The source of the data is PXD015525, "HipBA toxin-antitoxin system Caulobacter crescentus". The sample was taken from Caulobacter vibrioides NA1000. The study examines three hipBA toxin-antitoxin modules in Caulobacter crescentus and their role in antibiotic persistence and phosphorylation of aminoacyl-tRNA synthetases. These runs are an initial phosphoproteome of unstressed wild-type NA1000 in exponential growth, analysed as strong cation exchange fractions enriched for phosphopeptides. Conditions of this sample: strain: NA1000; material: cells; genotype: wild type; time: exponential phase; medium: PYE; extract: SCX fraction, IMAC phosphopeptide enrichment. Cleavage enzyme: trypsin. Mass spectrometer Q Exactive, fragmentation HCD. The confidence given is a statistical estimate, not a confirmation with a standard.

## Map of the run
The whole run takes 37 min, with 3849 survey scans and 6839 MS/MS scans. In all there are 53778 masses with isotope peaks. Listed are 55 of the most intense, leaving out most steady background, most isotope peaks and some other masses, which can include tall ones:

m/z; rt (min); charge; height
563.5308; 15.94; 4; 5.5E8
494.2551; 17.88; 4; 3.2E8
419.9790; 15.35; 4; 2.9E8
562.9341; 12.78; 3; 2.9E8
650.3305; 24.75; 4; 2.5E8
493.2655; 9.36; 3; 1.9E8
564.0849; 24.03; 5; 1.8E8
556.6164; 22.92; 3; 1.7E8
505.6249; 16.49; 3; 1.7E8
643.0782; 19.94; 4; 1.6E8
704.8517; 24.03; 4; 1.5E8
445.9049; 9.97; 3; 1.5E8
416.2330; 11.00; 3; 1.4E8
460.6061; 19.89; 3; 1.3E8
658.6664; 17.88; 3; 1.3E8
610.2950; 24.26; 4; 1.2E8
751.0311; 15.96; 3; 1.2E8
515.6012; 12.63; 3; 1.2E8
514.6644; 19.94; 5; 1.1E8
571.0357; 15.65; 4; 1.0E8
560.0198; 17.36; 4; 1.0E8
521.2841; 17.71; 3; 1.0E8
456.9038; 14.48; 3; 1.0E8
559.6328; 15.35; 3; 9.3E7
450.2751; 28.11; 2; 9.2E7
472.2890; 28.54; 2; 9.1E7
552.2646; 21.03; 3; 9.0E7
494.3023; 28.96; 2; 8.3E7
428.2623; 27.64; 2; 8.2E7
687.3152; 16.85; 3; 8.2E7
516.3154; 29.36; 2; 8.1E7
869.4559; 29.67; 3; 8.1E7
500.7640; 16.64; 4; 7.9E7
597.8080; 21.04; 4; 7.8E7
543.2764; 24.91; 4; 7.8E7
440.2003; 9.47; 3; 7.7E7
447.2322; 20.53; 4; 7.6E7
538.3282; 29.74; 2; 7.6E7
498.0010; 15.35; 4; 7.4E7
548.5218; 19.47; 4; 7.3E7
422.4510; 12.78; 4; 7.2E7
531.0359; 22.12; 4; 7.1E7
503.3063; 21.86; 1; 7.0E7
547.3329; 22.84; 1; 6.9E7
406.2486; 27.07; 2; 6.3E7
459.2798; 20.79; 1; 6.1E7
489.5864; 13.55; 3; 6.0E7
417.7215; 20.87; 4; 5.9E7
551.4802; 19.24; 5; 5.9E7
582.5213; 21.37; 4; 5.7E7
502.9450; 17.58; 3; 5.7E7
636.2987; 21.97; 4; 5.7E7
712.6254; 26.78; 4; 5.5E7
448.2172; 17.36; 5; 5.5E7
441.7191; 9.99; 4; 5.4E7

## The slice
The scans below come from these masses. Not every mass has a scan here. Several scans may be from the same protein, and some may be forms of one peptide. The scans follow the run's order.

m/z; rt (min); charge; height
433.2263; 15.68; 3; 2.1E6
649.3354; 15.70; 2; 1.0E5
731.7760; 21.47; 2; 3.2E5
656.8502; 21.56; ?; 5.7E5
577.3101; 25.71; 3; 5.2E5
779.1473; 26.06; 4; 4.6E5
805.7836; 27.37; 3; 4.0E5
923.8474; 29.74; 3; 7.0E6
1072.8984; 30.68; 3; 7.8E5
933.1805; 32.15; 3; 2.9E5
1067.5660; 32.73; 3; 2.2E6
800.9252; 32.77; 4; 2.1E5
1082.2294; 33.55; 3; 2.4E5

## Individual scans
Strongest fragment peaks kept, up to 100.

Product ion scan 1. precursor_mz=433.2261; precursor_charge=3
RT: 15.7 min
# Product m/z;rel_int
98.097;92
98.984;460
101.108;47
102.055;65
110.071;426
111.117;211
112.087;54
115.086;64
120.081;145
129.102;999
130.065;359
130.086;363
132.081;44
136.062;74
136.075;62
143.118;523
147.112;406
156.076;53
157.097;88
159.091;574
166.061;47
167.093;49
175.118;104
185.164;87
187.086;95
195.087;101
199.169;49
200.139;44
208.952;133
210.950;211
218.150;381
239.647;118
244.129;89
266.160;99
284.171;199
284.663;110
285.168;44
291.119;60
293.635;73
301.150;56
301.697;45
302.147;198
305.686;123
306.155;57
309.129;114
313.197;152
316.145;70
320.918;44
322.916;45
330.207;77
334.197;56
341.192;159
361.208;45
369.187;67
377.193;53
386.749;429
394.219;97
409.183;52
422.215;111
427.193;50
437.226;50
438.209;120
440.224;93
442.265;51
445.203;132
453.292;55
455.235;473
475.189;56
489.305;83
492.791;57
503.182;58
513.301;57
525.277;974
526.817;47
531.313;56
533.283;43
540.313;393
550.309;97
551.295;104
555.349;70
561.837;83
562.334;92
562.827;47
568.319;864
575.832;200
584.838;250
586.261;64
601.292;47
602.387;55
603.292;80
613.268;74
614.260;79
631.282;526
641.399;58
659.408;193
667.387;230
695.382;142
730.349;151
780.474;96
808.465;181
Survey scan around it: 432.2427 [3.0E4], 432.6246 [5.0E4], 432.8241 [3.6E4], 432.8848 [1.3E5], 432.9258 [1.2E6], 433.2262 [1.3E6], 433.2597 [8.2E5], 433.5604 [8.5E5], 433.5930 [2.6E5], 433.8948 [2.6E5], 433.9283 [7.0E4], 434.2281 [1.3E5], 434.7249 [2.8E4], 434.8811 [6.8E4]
Proposed peptide: KDGSGWVLNGHK - confident
Source protein: Acyl-CoA dehydrogenase, short-chain specific (CCNA_01369, A0A0H3C7X5)
Fragment ions: y1+ (147.11), y2+ (284.17), y3+ (341.19), y4+ (455.24), y5+ (568.32), y5++ (284.66), y6+ (667.39), y6++ (334.20), b2+ (244.13), b3+ (301.15), b5+ (445.20), b6+ (631.28), b6++ (316.15), b7+ (730.35), y1-H2O+ (129.10), y1-NH3+ (130.09), y2-H2O+ (266.16), y4-H2O+ (437.23), y4-NH3+ (438.21), y5-NH3+ (551.30), b5-H2O+ (427.19), b6-H2O+ (613.27), b6-NH3+ (614.26), a1+ (101.11), NGH internal (309.13), LNGH internal (422.22), imm(H) (110.07), imm(W) (159.09)

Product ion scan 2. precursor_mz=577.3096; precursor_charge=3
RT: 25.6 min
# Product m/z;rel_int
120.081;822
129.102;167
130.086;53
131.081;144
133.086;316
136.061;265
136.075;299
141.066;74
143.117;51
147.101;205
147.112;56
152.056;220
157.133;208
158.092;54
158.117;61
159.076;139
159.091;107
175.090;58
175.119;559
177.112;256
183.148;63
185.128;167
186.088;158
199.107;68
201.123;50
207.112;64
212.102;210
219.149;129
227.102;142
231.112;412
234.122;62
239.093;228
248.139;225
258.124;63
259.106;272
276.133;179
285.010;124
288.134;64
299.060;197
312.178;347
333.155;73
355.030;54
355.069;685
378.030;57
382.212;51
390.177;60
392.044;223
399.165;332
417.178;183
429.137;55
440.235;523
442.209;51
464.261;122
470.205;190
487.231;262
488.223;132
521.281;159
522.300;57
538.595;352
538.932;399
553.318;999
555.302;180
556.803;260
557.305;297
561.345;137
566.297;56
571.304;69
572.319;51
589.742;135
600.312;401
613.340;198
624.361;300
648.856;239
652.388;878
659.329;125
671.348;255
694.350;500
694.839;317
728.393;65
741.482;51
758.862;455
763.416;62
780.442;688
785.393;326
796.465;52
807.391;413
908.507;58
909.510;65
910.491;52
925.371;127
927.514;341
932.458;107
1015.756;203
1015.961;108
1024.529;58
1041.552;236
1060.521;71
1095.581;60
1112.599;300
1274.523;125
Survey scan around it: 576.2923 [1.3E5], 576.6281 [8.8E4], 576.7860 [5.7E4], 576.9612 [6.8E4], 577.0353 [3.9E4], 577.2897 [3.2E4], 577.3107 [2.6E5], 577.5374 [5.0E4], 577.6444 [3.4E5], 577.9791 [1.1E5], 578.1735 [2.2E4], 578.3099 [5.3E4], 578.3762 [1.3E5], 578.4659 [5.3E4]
Proposed peptide: QFGTAIANFQVLQHR - confident
Source protein: Acyl-CoA dehydrogenase, short-chain specific (CCNA_01369, A0A0H3C7X5)
Fragment ions: y1+ (175.12), y2+ (312.18), y3+ (440.24), y4+ (553.32), y5+ (652.39), y6+ (780.44), y7+ (927.51), y7++ (464.26), y8+ (1041.55), y8++ (521.28), y9+ (1112.60), y9++ (556.80), y10++ (613.34), y11++ (648.86), b2+ (276.13), b3+ (333.16), y1-NH3+ (158.09), y6-NH3+ (763.42), y6-NH3++ (382.21), y7-NH3+ (910.49), y8-NH3+ (1024.53), b2-H2O+ (258.12), b2-NH3+ (259.11), b4-NH3+ (417.18), b5-H2O+ (487.23), b6-H2O+ (600.31), b7-H2O+ (671.35), b8-H2O+ (785.39), b9-H2O+ (932.46), b10-H2O+ (1060.52), a2+ (248.14), p-H2O+++ (571.30), GT-CO internal (131.08), GT-H2O internal (141.07), AI-CO internal (157.13), GT internal (159.08), AI internal (185.13), AN internal (186.09), NFQ internal (390.18), imm(F) (120.08), y9++ 13C (557.31)

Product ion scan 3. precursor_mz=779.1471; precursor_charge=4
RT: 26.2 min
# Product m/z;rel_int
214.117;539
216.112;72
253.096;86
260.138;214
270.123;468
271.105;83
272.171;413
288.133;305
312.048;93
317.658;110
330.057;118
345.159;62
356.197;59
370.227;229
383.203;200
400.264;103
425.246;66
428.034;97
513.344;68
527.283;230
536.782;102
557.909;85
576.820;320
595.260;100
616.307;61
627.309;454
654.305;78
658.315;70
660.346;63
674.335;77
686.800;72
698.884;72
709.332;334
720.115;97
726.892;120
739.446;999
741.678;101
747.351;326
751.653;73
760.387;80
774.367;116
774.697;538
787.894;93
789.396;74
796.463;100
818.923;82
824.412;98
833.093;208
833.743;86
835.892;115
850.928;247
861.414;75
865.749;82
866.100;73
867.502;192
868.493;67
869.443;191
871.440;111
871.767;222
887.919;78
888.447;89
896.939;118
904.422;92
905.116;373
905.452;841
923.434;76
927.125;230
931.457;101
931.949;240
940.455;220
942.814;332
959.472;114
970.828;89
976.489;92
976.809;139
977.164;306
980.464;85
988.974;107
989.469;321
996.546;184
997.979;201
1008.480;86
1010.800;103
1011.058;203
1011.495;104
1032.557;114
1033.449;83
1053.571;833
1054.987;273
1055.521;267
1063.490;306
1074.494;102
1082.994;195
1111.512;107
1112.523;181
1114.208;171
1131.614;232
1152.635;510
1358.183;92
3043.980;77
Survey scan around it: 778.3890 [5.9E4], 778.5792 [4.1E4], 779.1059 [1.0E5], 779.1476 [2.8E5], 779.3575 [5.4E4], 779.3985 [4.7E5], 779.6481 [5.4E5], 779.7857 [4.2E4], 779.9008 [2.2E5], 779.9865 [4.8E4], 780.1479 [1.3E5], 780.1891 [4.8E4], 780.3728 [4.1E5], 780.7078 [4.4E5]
Proposed peptide: WTITDGFNRVNEVEGSGVVGEQPELKPR - confident
Source protein: Protein ApaG (apaG, Q9A655)
Fragment ions: y2+ (272.17), y3+ (400.26), y4+ (513.34), y6+ (739.45), y6++ (370.23), y7+ (867.50), y8+ (996.55), y9+ (1053.57), y9++ (527.28), y10+ (1152.64), y10++ (576.82), y14++ (726.89), y23+++ (833.09), y24+++ (871.44), y25+++ (905.12), y26+++ (942.81), y27+++ (976.49), b2+ (288.13), b17++ (931.95), y7-H2O++ (425.25), b2-H2O+ (270.12), b3-H2O+ (383.20), b9-NH3+ (1074.49), b17-NH3++ (923.43), a2+ (260.14), y24+++ 13C (871.77), y25+++ 13C (905.45)

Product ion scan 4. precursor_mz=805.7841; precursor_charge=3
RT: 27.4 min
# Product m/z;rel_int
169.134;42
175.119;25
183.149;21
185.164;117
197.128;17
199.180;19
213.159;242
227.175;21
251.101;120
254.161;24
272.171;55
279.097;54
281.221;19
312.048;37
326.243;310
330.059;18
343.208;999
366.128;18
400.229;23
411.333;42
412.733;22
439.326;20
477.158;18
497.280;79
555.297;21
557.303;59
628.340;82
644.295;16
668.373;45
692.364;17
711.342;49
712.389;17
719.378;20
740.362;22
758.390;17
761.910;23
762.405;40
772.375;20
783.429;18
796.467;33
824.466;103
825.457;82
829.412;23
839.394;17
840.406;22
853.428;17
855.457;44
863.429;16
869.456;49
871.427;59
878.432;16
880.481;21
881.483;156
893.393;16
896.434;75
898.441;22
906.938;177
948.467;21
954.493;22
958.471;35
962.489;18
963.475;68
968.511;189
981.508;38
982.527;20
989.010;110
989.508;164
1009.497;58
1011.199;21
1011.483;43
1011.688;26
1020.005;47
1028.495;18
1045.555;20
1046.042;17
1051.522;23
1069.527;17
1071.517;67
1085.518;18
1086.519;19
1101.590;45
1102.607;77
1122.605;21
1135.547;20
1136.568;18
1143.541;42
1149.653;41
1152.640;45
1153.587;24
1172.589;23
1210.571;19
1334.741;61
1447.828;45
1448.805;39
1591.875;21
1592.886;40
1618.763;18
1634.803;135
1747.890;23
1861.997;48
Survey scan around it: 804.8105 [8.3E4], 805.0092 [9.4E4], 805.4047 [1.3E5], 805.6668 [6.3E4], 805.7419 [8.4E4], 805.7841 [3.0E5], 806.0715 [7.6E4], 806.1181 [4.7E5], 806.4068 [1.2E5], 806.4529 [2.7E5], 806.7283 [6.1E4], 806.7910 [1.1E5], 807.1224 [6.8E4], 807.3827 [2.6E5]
Proposed peptide: VLLLPLRDGGDQGLSGPVAVDPRA - fairly confident
Source protein: Acetyltransferase (CCNA_00410, A0A0H3C4I8)
Fragment ions: y3+ (343.21), y5+ (557.30), y6+ (628.34), y8+ (824.47), y8++ (412.73), y9+ (881.48), y10+ (968.51), y20++ (989.01), y21++ (1045.56), b2+ (213.16), b3+ (326.24), b4+ (439.33), b11+ (1149.65), b13+ (1334.74), b14+ (1447.83), b16+ (1591.88), a2+ (185.16), a4+ (411.33), PV-CO internal (169.13), PV internal (197.13), LL-CO internal (199.18), LL internal (227.18), PR internal (254.16), y20++ 13C (989.51), b16+ 13C (1592.89)

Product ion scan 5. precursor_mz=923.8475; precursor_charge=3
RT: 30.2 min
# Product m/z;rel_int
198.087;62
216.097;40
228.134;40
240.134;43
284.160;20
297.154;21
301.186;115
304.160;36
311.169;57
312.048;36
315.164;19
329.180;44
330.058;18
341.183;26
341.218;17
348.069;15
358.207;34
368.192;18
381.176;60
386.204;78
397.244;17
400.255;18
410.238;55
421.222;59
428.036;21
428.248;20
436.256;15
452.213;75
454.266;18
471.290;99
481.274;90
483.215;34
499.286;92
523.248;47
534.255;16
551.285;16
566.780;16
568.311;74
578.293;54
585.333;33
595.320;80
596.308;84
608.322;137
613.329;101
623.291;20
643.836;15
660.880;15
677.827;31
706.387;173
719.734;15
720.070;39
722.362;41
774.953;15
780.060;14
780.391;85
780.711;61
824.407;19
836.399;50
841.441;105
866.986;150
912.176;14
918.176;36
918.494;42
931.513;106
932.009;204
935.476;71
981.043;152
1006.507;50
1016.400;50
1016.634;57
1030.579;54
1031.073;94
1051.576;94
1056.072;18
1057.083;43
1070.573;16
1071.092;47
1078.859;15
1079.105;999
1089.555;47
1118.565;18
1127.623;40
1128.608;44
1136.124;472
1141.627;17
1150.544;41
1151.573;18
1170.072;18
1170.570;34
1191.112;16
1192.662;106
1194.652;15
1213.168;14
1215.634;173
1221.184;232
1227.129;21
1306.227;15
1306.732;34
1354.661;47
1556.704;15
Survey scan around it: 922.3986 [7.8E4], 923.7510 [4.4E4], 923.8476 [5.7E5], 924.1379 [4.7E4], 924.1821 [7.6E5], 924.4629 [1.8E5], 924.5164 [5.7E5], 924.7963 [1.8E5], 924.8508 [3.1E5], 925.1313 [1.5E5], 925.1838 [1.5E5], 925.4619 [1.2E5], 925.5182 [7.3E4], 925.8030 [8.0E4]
Proposed peptide: ASGLGLNPVVEGQNLRIPIPPLTEER - confident
Source protein: Ribosome-recycling factor (frr, B8GWS0)
Fragment ions: y2+ (304.16), y4+ (534.26), y7+ (841.44), y7++ (421.22), y9+ (1051.58), y11++ (660.88), y15++ (866.99), y16++ (931.51), y17++ (981.04), y18++ (1030.58), y19++ (1079.11), y20++ (1136.12), y21++ (1192.66), y22++ (1221.18), y24++ (1306.23), b3+ (216.10), b4+ (329.18), b5+ (386.20), b6+ (499.29), b7+ (613.33), y5-H2O++ (315.16), y7-NH3+ (824.41), y19-NH3++ (1070.57), y20-NH3++ (1127.62), b3-H2O+ (198.09), b4-H2O+ (311.17), b5-H2O+ (368.19), b6-H2O+ (481.27), b7-H2O+ (595.32), b7-NH3+ (596.31), a4+ (301.19), a5+ (358.21), a6+ (471.29), a7+ (585.33), p-NH3+++ (918.18), LN internal (228.13), GLGL internal (341.22), NPVV internal (410.24), y16++ 13C (932.01), y18++ 13C (1031.07), y24++ 13C (1306.73)

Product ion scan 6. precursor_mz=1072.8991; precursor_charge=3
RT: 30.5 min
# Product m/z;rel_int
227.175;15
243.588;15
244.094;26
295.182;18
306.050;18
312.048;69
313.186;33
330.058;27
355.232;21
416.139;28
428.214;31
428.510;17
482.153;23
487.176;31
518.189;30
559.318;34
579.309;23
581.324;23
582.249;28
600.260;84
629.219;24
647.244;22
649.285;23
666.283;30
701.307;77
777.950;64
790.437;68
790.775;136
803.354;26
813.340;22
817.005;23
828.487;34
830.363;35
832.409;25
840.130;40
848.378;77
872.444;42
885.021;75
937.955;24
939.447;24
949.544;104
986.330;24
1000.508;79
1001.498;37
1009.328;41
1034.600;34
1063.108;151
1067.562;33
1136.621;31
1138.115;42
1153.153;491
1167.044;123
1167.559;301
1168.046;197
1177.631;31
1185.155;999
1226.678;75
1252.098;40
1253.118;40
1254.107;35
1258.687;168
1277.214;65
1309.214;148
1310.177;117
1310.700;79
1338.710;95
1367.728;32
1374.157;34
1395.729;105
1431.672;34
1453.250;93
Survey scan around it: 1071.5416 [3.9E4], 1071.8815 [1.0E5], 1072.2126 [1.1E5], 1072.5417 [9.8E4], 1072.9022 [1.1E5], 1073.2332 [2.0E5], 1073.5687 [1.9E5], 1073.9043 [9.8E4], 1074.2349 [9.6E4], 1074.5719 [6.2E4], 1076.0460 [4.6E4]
Proposed peptide: LAQDGDTFPM(ox)GGLEITPIALTGRLPGAVAYR - fairly confident
Source protein: Zn-dependent hydrolase, glyoxalase II family (CCNA_00483, A0A0H3C6Y7)
Fragment ions: y15++ (777.95), y16++ (828.49), y17++ (885.02), y18++ (949.54), y20++ (1034.60), y21++ (1063.11), y22++ (1136.62), y23++ (1185.16), y24++ (1258.69), y25++ (1309.21), b3+ (313.19), b4+ (428.21), b6+ (600.26), b7+ (701.31), b8+ (848.38), y23-CH4SO++ (1153.15), y25-CH4SO++ (1277.21), b3-H2O+ (295.18), b6-H2O+ (582.25), b8-H2O+ (830.36), b28-H2O++ (1395.73), QD internal (244.09), QDGD internal (416.14)

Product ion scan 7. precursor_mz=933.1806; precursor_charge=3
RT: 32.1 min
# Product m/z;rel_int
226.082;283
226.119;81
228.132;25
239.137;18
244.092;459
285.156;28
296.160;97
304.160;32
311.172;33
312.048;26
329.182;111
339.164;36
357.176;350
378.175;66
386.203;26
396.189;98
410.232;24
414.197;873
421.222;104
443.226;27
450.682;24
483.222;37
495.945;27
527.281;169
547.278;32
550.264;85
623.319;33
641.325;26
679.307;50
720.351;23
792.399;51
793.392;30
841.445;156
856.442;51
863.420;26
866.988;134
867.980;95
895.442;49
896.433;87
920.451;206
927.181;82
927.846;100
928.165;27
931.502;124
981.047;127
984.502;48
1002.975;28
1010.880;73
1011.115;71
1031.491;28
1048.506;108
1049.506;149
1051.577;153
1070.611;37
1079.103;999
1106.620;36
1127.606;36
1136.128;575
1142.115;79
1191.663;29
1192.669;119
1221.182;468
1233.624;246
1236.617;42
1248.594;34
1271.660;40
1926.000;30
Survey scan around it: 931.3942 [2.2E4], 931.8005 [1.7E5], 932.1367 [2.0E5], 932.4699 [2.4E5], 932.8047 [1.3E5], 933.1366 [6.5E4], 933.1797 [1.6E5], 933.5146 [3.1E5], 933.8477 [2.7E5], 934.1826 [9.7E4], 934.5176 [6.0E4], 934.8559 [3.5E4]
Proposed peptide: (fo)-ASGLGLNPVVEGQNLRIPIPPLTEER - tentative
Source protein: Ribosome-recycling factor (frr, B8GWS0), if the peptide is right
Fragment ions: y2+ (304.16), y7+ (841.45), y7++ (421.22), y9+ (1051.58), y15++ (866.99), y16++ (931.50), y17++ (981.05), y19++ (1079.10), y20++ (1136.13), y21++ (1192.67), y22++ (1221.18), b3+ (244.09), b4+ (357.18), b5+ (414.20), b6+ (527.28), b7+ (641.33), y20-NH3++ (1127.61), b3-H2O+ (226.08), b4-H2O+ (339.16), b5-H2O+ (396.19), b7-H2O+ (623.32), b13-NH3+ (1233.62), a4+ (329.18), a5+ (386.20), p-H2O+++ (927.18), LN internal (228.13), GLN internal (285.16), NPV internal (311.17)

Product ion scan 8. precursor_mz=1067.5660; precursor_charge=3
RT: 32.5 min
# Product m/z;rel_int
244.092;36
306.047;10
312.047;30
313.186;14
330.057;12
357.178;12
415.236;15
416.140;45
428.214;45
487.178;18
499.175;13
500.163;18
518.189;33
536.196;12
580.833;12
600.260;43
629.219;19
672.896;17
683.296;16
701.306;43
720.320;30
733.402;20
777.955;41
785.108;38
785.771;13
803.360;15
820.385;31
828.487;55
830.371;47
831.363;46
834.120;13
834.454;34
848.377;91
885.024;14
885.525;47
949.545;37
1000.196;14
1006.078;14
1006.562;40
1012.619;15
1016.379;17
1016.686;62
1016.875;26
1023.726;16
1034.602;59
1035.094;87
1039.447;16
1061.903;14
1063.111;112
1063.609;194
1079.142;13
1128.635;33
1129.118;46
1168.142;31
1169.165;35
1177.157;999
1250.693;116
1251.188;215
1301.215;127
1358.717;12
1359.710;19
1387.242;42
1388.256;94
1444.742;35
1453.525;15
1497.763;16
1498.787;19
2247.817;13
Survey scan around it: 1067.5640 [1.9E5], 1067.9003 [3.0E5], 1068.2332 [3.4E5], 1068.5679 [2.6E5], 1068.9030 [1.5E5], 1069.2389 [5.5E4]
Relative to scan 6, the neutral mass is about 16.00 Da lighter. The peaks in common include scan 6's b7+, b8+, y15++, y16++, y17++, y18++, y20++ and y21++. Moved by the same mass, divided by the ion's charge: that scan's y22++ to 1128.64, y23++ to 1177.16, y24++ to 1250.69, y25++ to 1301.22.
Proposed peptide: LAQDGDTFPMGGLEITPIALTGRLPGAVAYR - confident
Source protein: Zn-dependent hydrolase, glyoxalase II family (CCNA_00483, A0A0H3C6Y7)
Fragment ions: y7+ (733.40), y11++ (580.83), y13++ (672.90), y15++ (777.96), y16++ (828.49), y17++ (885.02), y18++ (949.55), y19++ (1006.08), y20++ (1034.60), y21++ (1063.11), y22++ (1128.64), y23++ (1177.16), y24++ (1250.69), y25++ (1301.22), y26++ (1358.72), y27++ (1387.24), y28++ (1444.74), b3+ (313.19), b4+ (428.21), b6+ (600.26), b7+ (701.31), b8+ (848.38), y8-NH3++ (415.24), y23-H2O++ (1168.14), b7-H2O+ (683.30), b8-H2O+ (830.37), b8-NH3+ (831.36), a8+ (820.39), p-NH3+++ (1061.90), QD internal (244.09), GGLE internal (357.18), QDGD internal (416.14), y21++ 13C (1063.61), y24++ 13C (1251.19)

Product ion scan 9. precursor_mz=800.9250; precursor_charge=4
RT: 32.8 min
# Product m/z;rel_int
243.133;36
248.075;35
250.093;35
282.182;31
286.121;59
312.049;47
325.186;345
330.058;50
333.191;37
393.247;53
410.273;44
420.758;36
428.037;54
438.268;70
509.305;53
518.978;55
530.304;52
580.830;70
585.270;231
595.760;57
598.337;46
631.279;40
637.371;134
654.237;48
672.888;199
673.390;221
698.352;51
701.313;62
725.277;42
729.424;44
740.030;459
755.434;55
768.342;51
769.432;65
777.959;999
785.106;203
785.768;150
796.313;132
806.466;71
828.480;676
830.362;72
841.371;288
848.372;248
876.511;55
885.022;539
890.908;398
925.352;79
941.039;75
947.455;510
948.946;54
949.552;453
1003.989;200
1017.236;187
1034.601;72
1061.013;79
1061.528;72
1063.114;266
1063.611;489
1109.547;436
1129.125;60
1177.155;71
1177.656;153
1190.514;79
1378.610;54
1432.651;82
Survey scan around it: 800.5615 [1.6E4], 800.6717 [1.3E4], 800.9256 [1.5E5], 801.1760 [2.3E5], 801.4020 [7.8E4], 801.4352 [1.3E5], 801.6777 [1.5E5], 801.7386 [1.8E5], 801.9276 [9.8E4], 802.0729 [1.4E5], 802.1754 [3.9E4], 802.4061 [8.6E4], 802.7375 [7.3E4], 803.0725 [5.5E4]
The same neutral mass as scan 8, at another charge and at about the same time. Recurring here: that scan's y13++, y15++, y16++, y17++, y18++, y20++, y21++ and y23++.
Proposed peptide: LAQDGDTFPMGGLEITPIALTGRLPGAVAYR - fairly confident
Source protein: Zn-dependent hydrolase, glyoxalase II family (CCNA_00483, A0A0H3C6Y7)
Fragment ions: y10++ (530.30), y11++ (580.83), y12++ (637.37), y13++ (672.89), y14++ (729.42), y15++ (777.96), y15+++ (518.98), y16++ (828.48), y17++ (885.02), y18++ (949.55), y20++ (1034.60), y21++ (1063.11), y23++ (1177.16), y23+++ (785.11), b7+ (701.31), b8+ (848.37), b12+ (1190.51), b14+ (1432.65), y15-NH3++ (769.43), y17-NH3++ (876.51), y18-NH3++ (941.04), b8-H2O+ (830.36), LE internal (243.13), PIA internal (282.18), PMG internal (286.12), PGAV internal (325.19), PMGGLE internal (585.27), y13++ 13C (673.39), y21++ 13C (1063.61), y23++ 13C (1177.66)

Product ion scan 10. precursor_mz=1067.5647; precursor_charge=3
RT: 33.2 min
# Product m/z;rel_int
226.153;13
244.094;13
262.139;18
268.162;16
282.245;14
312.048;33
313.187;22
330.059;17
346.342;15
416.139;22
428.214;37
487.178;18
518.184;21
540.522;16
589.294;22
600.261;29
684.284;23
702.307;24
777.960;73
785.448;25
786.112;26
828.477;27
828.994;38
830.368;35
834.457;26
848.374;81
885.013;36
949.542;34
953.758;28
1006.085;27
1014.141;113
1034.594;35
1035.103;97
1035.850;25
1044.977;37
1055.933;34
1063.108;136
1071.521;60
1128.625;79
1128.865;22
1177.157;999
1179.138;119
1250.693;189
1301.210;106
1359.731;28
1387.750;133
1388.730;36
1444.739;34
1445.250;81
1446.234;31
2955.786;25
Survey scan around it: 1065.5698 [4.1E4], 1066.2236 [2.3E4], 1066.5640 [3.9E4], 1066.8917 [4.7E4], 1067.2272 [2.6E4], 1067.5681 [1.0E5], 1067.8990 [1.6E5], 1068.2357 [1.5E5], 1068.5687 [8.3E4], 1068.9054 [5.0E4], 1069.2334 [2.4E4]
Same neutral mass as scan 9, in a different charge state and at about the same time. Shared peaks include scan 9's b8+, y15++, y16++, y17++, y18++, y20++, y21++ and y23++.
Proposed peptide: LAQDGDTFPMGGLEITPIALTGRLPGAVAYR - fairly confident
Source protein: Zn-dependent hydrolase, glyoxalase II family (CCNA_00483, A0A0H3C6Y7)
Fragment ions: y15++ (777.96), y16++ (828.48), y17++ (885.01), y18++ (949.54), y19++ (1006.09), y20++ (1034.59), y21++ (1063.11), y22++ (1128.63), y23++ (1177.16), y24++ (1250.69), y25++ (1301.21), y28++ (1444.74), b3+ (313.19), b4+ (428.21), b6+ (600.26), b8+ (848.37), b7-NH3+ (684.28), b8-H2O+ (830.37), QD internal (244.09), LPG internal (268.16), QDGD internal (416.14), y28++ 13C (1445.25)

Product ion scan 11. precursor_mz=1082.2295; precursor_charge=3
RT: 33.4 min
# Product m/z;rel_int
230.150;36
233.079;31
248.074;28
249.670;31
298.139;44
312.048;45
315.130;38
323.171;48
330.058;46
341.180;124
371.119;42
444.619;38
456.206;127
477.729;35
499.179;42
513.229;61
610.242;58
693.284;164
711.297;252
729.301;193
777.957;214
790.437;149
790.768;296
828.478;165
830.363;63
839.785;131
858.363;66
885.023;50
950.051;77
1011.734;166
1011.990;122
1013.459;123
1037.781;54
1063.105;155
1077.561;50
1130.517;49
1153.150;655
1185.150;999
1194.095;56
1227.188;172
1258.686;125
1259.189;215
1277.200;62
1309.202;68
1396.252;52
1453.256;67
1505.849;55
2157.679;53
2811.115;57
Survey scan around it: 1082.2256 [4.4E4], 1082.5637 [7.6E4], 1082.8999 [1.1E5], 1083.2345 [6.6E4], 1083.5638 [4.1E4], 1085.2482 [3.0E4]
Proposed peptide: (fo)-LAQDGDTFPM(ox)GGLEITPIALTGRLPGAVAYR - tentative
Source protein: Zn-dependent hydrolase, glyoxalase II family (CCNA_00483, A0A0H3C6Y7), if the peptide is right
Fragment ions: y15++ (777.96), y16++ (828.48), y17++ (885.02), y21++ (1063.11), y23++ (1185.15), y24++ (1258.69), y25++ (1309.20), b3+ (341.18), b4+ (456.21), b5+ (513.23), b7+ (729.30), y23-CH4SO++ (1153.15), y25-CH4SO++ (1277.20), b3-H2O+ (323.17), b6-H2O+ (610.24), b7-H2O+ (711.30), b8-H2O+ (858.36), AQD internal (315.13), y24++ 13C (1259.19)

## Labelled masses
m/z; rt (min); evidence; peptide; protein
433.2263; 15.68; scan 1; KDGSGWVLNGHK; Acyl-CoA dehydrogenase, short-chain specific (A0A0H3C7X5)
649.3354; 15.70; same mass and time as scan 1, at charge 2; KDGSGWVLNGHK; Acyl-CoA dehydrogenase, short-chain specific (A0A0H3C7X5)
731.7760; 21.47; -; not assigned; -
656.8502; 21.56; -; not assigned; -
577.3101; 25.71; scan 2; QFGTAIANFQVLQHR; Acyl-CoA dehydrogenase, short-chain specific (A0A0H3C7X5)
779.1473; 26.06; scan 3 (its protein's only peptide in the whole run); WTITDGFNRVNEVEGSGVVGEQPELKPR; apaG (rests on one peptide)
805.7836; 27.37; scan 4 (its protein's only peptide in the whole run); VLLLPLRDGGDQGLSGPVAVDPRA; Acetyltransferase (A0A0H3C4I8) (rests on one peptide)
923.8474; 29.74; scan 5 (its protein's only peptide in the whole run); ASGLGLNPVVEGQNLRIPIPPLTEER; frr (rests on one peptide)
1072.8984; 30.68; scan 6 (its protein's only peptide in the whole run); LAQDGDTFPM(ox)GGLEITPIALTGRLPGAVAYR; Zn-dependent hydrolase, glyoxalase II family (A0A0H3C6Y7) (rests on one peptide)
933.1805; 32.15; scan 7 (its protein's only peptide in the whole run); (fo)-ASGLGLNPVVEGQNLRIPIPPLTEER (only a guess); frr, if the peptide is right (rests on one peptide)
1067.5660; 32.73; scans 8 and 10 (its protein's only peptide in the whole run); LAQDGDTFPMGGLEITPIALTGRLPGAVAYR; Zn-dependent hydrolase, glyoxalase II family (A0A0H3C6Y7) (rests on one peptide)
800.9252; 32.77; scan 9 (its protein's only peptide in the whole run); LAQDGDTFPMGGLEITPIALTGRLPGAVAYR; Zn-dependent hydrolase, glyoxalase II family (A0A0H3C6Y7) (rests on one peptide)
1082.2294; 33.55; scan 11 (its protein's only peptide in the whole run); (fo)-LAQDGDTFPM(ox)GGLEITPIALTGRLPGAVAYR (only a guess); Zn-dependent hydrolase, glyoxalase II family (A0A0H3C6Y7), if the peptide is right (rests on one peptide)

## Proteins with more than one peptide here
- Scans 1 and 2: 2 peptides of Acyl-CoA dehydrogenase, short-chain specific (CCNA_01369, A0A0H3C7X5). These scans cover residues 143-154 and 266-280 of its 379 residues.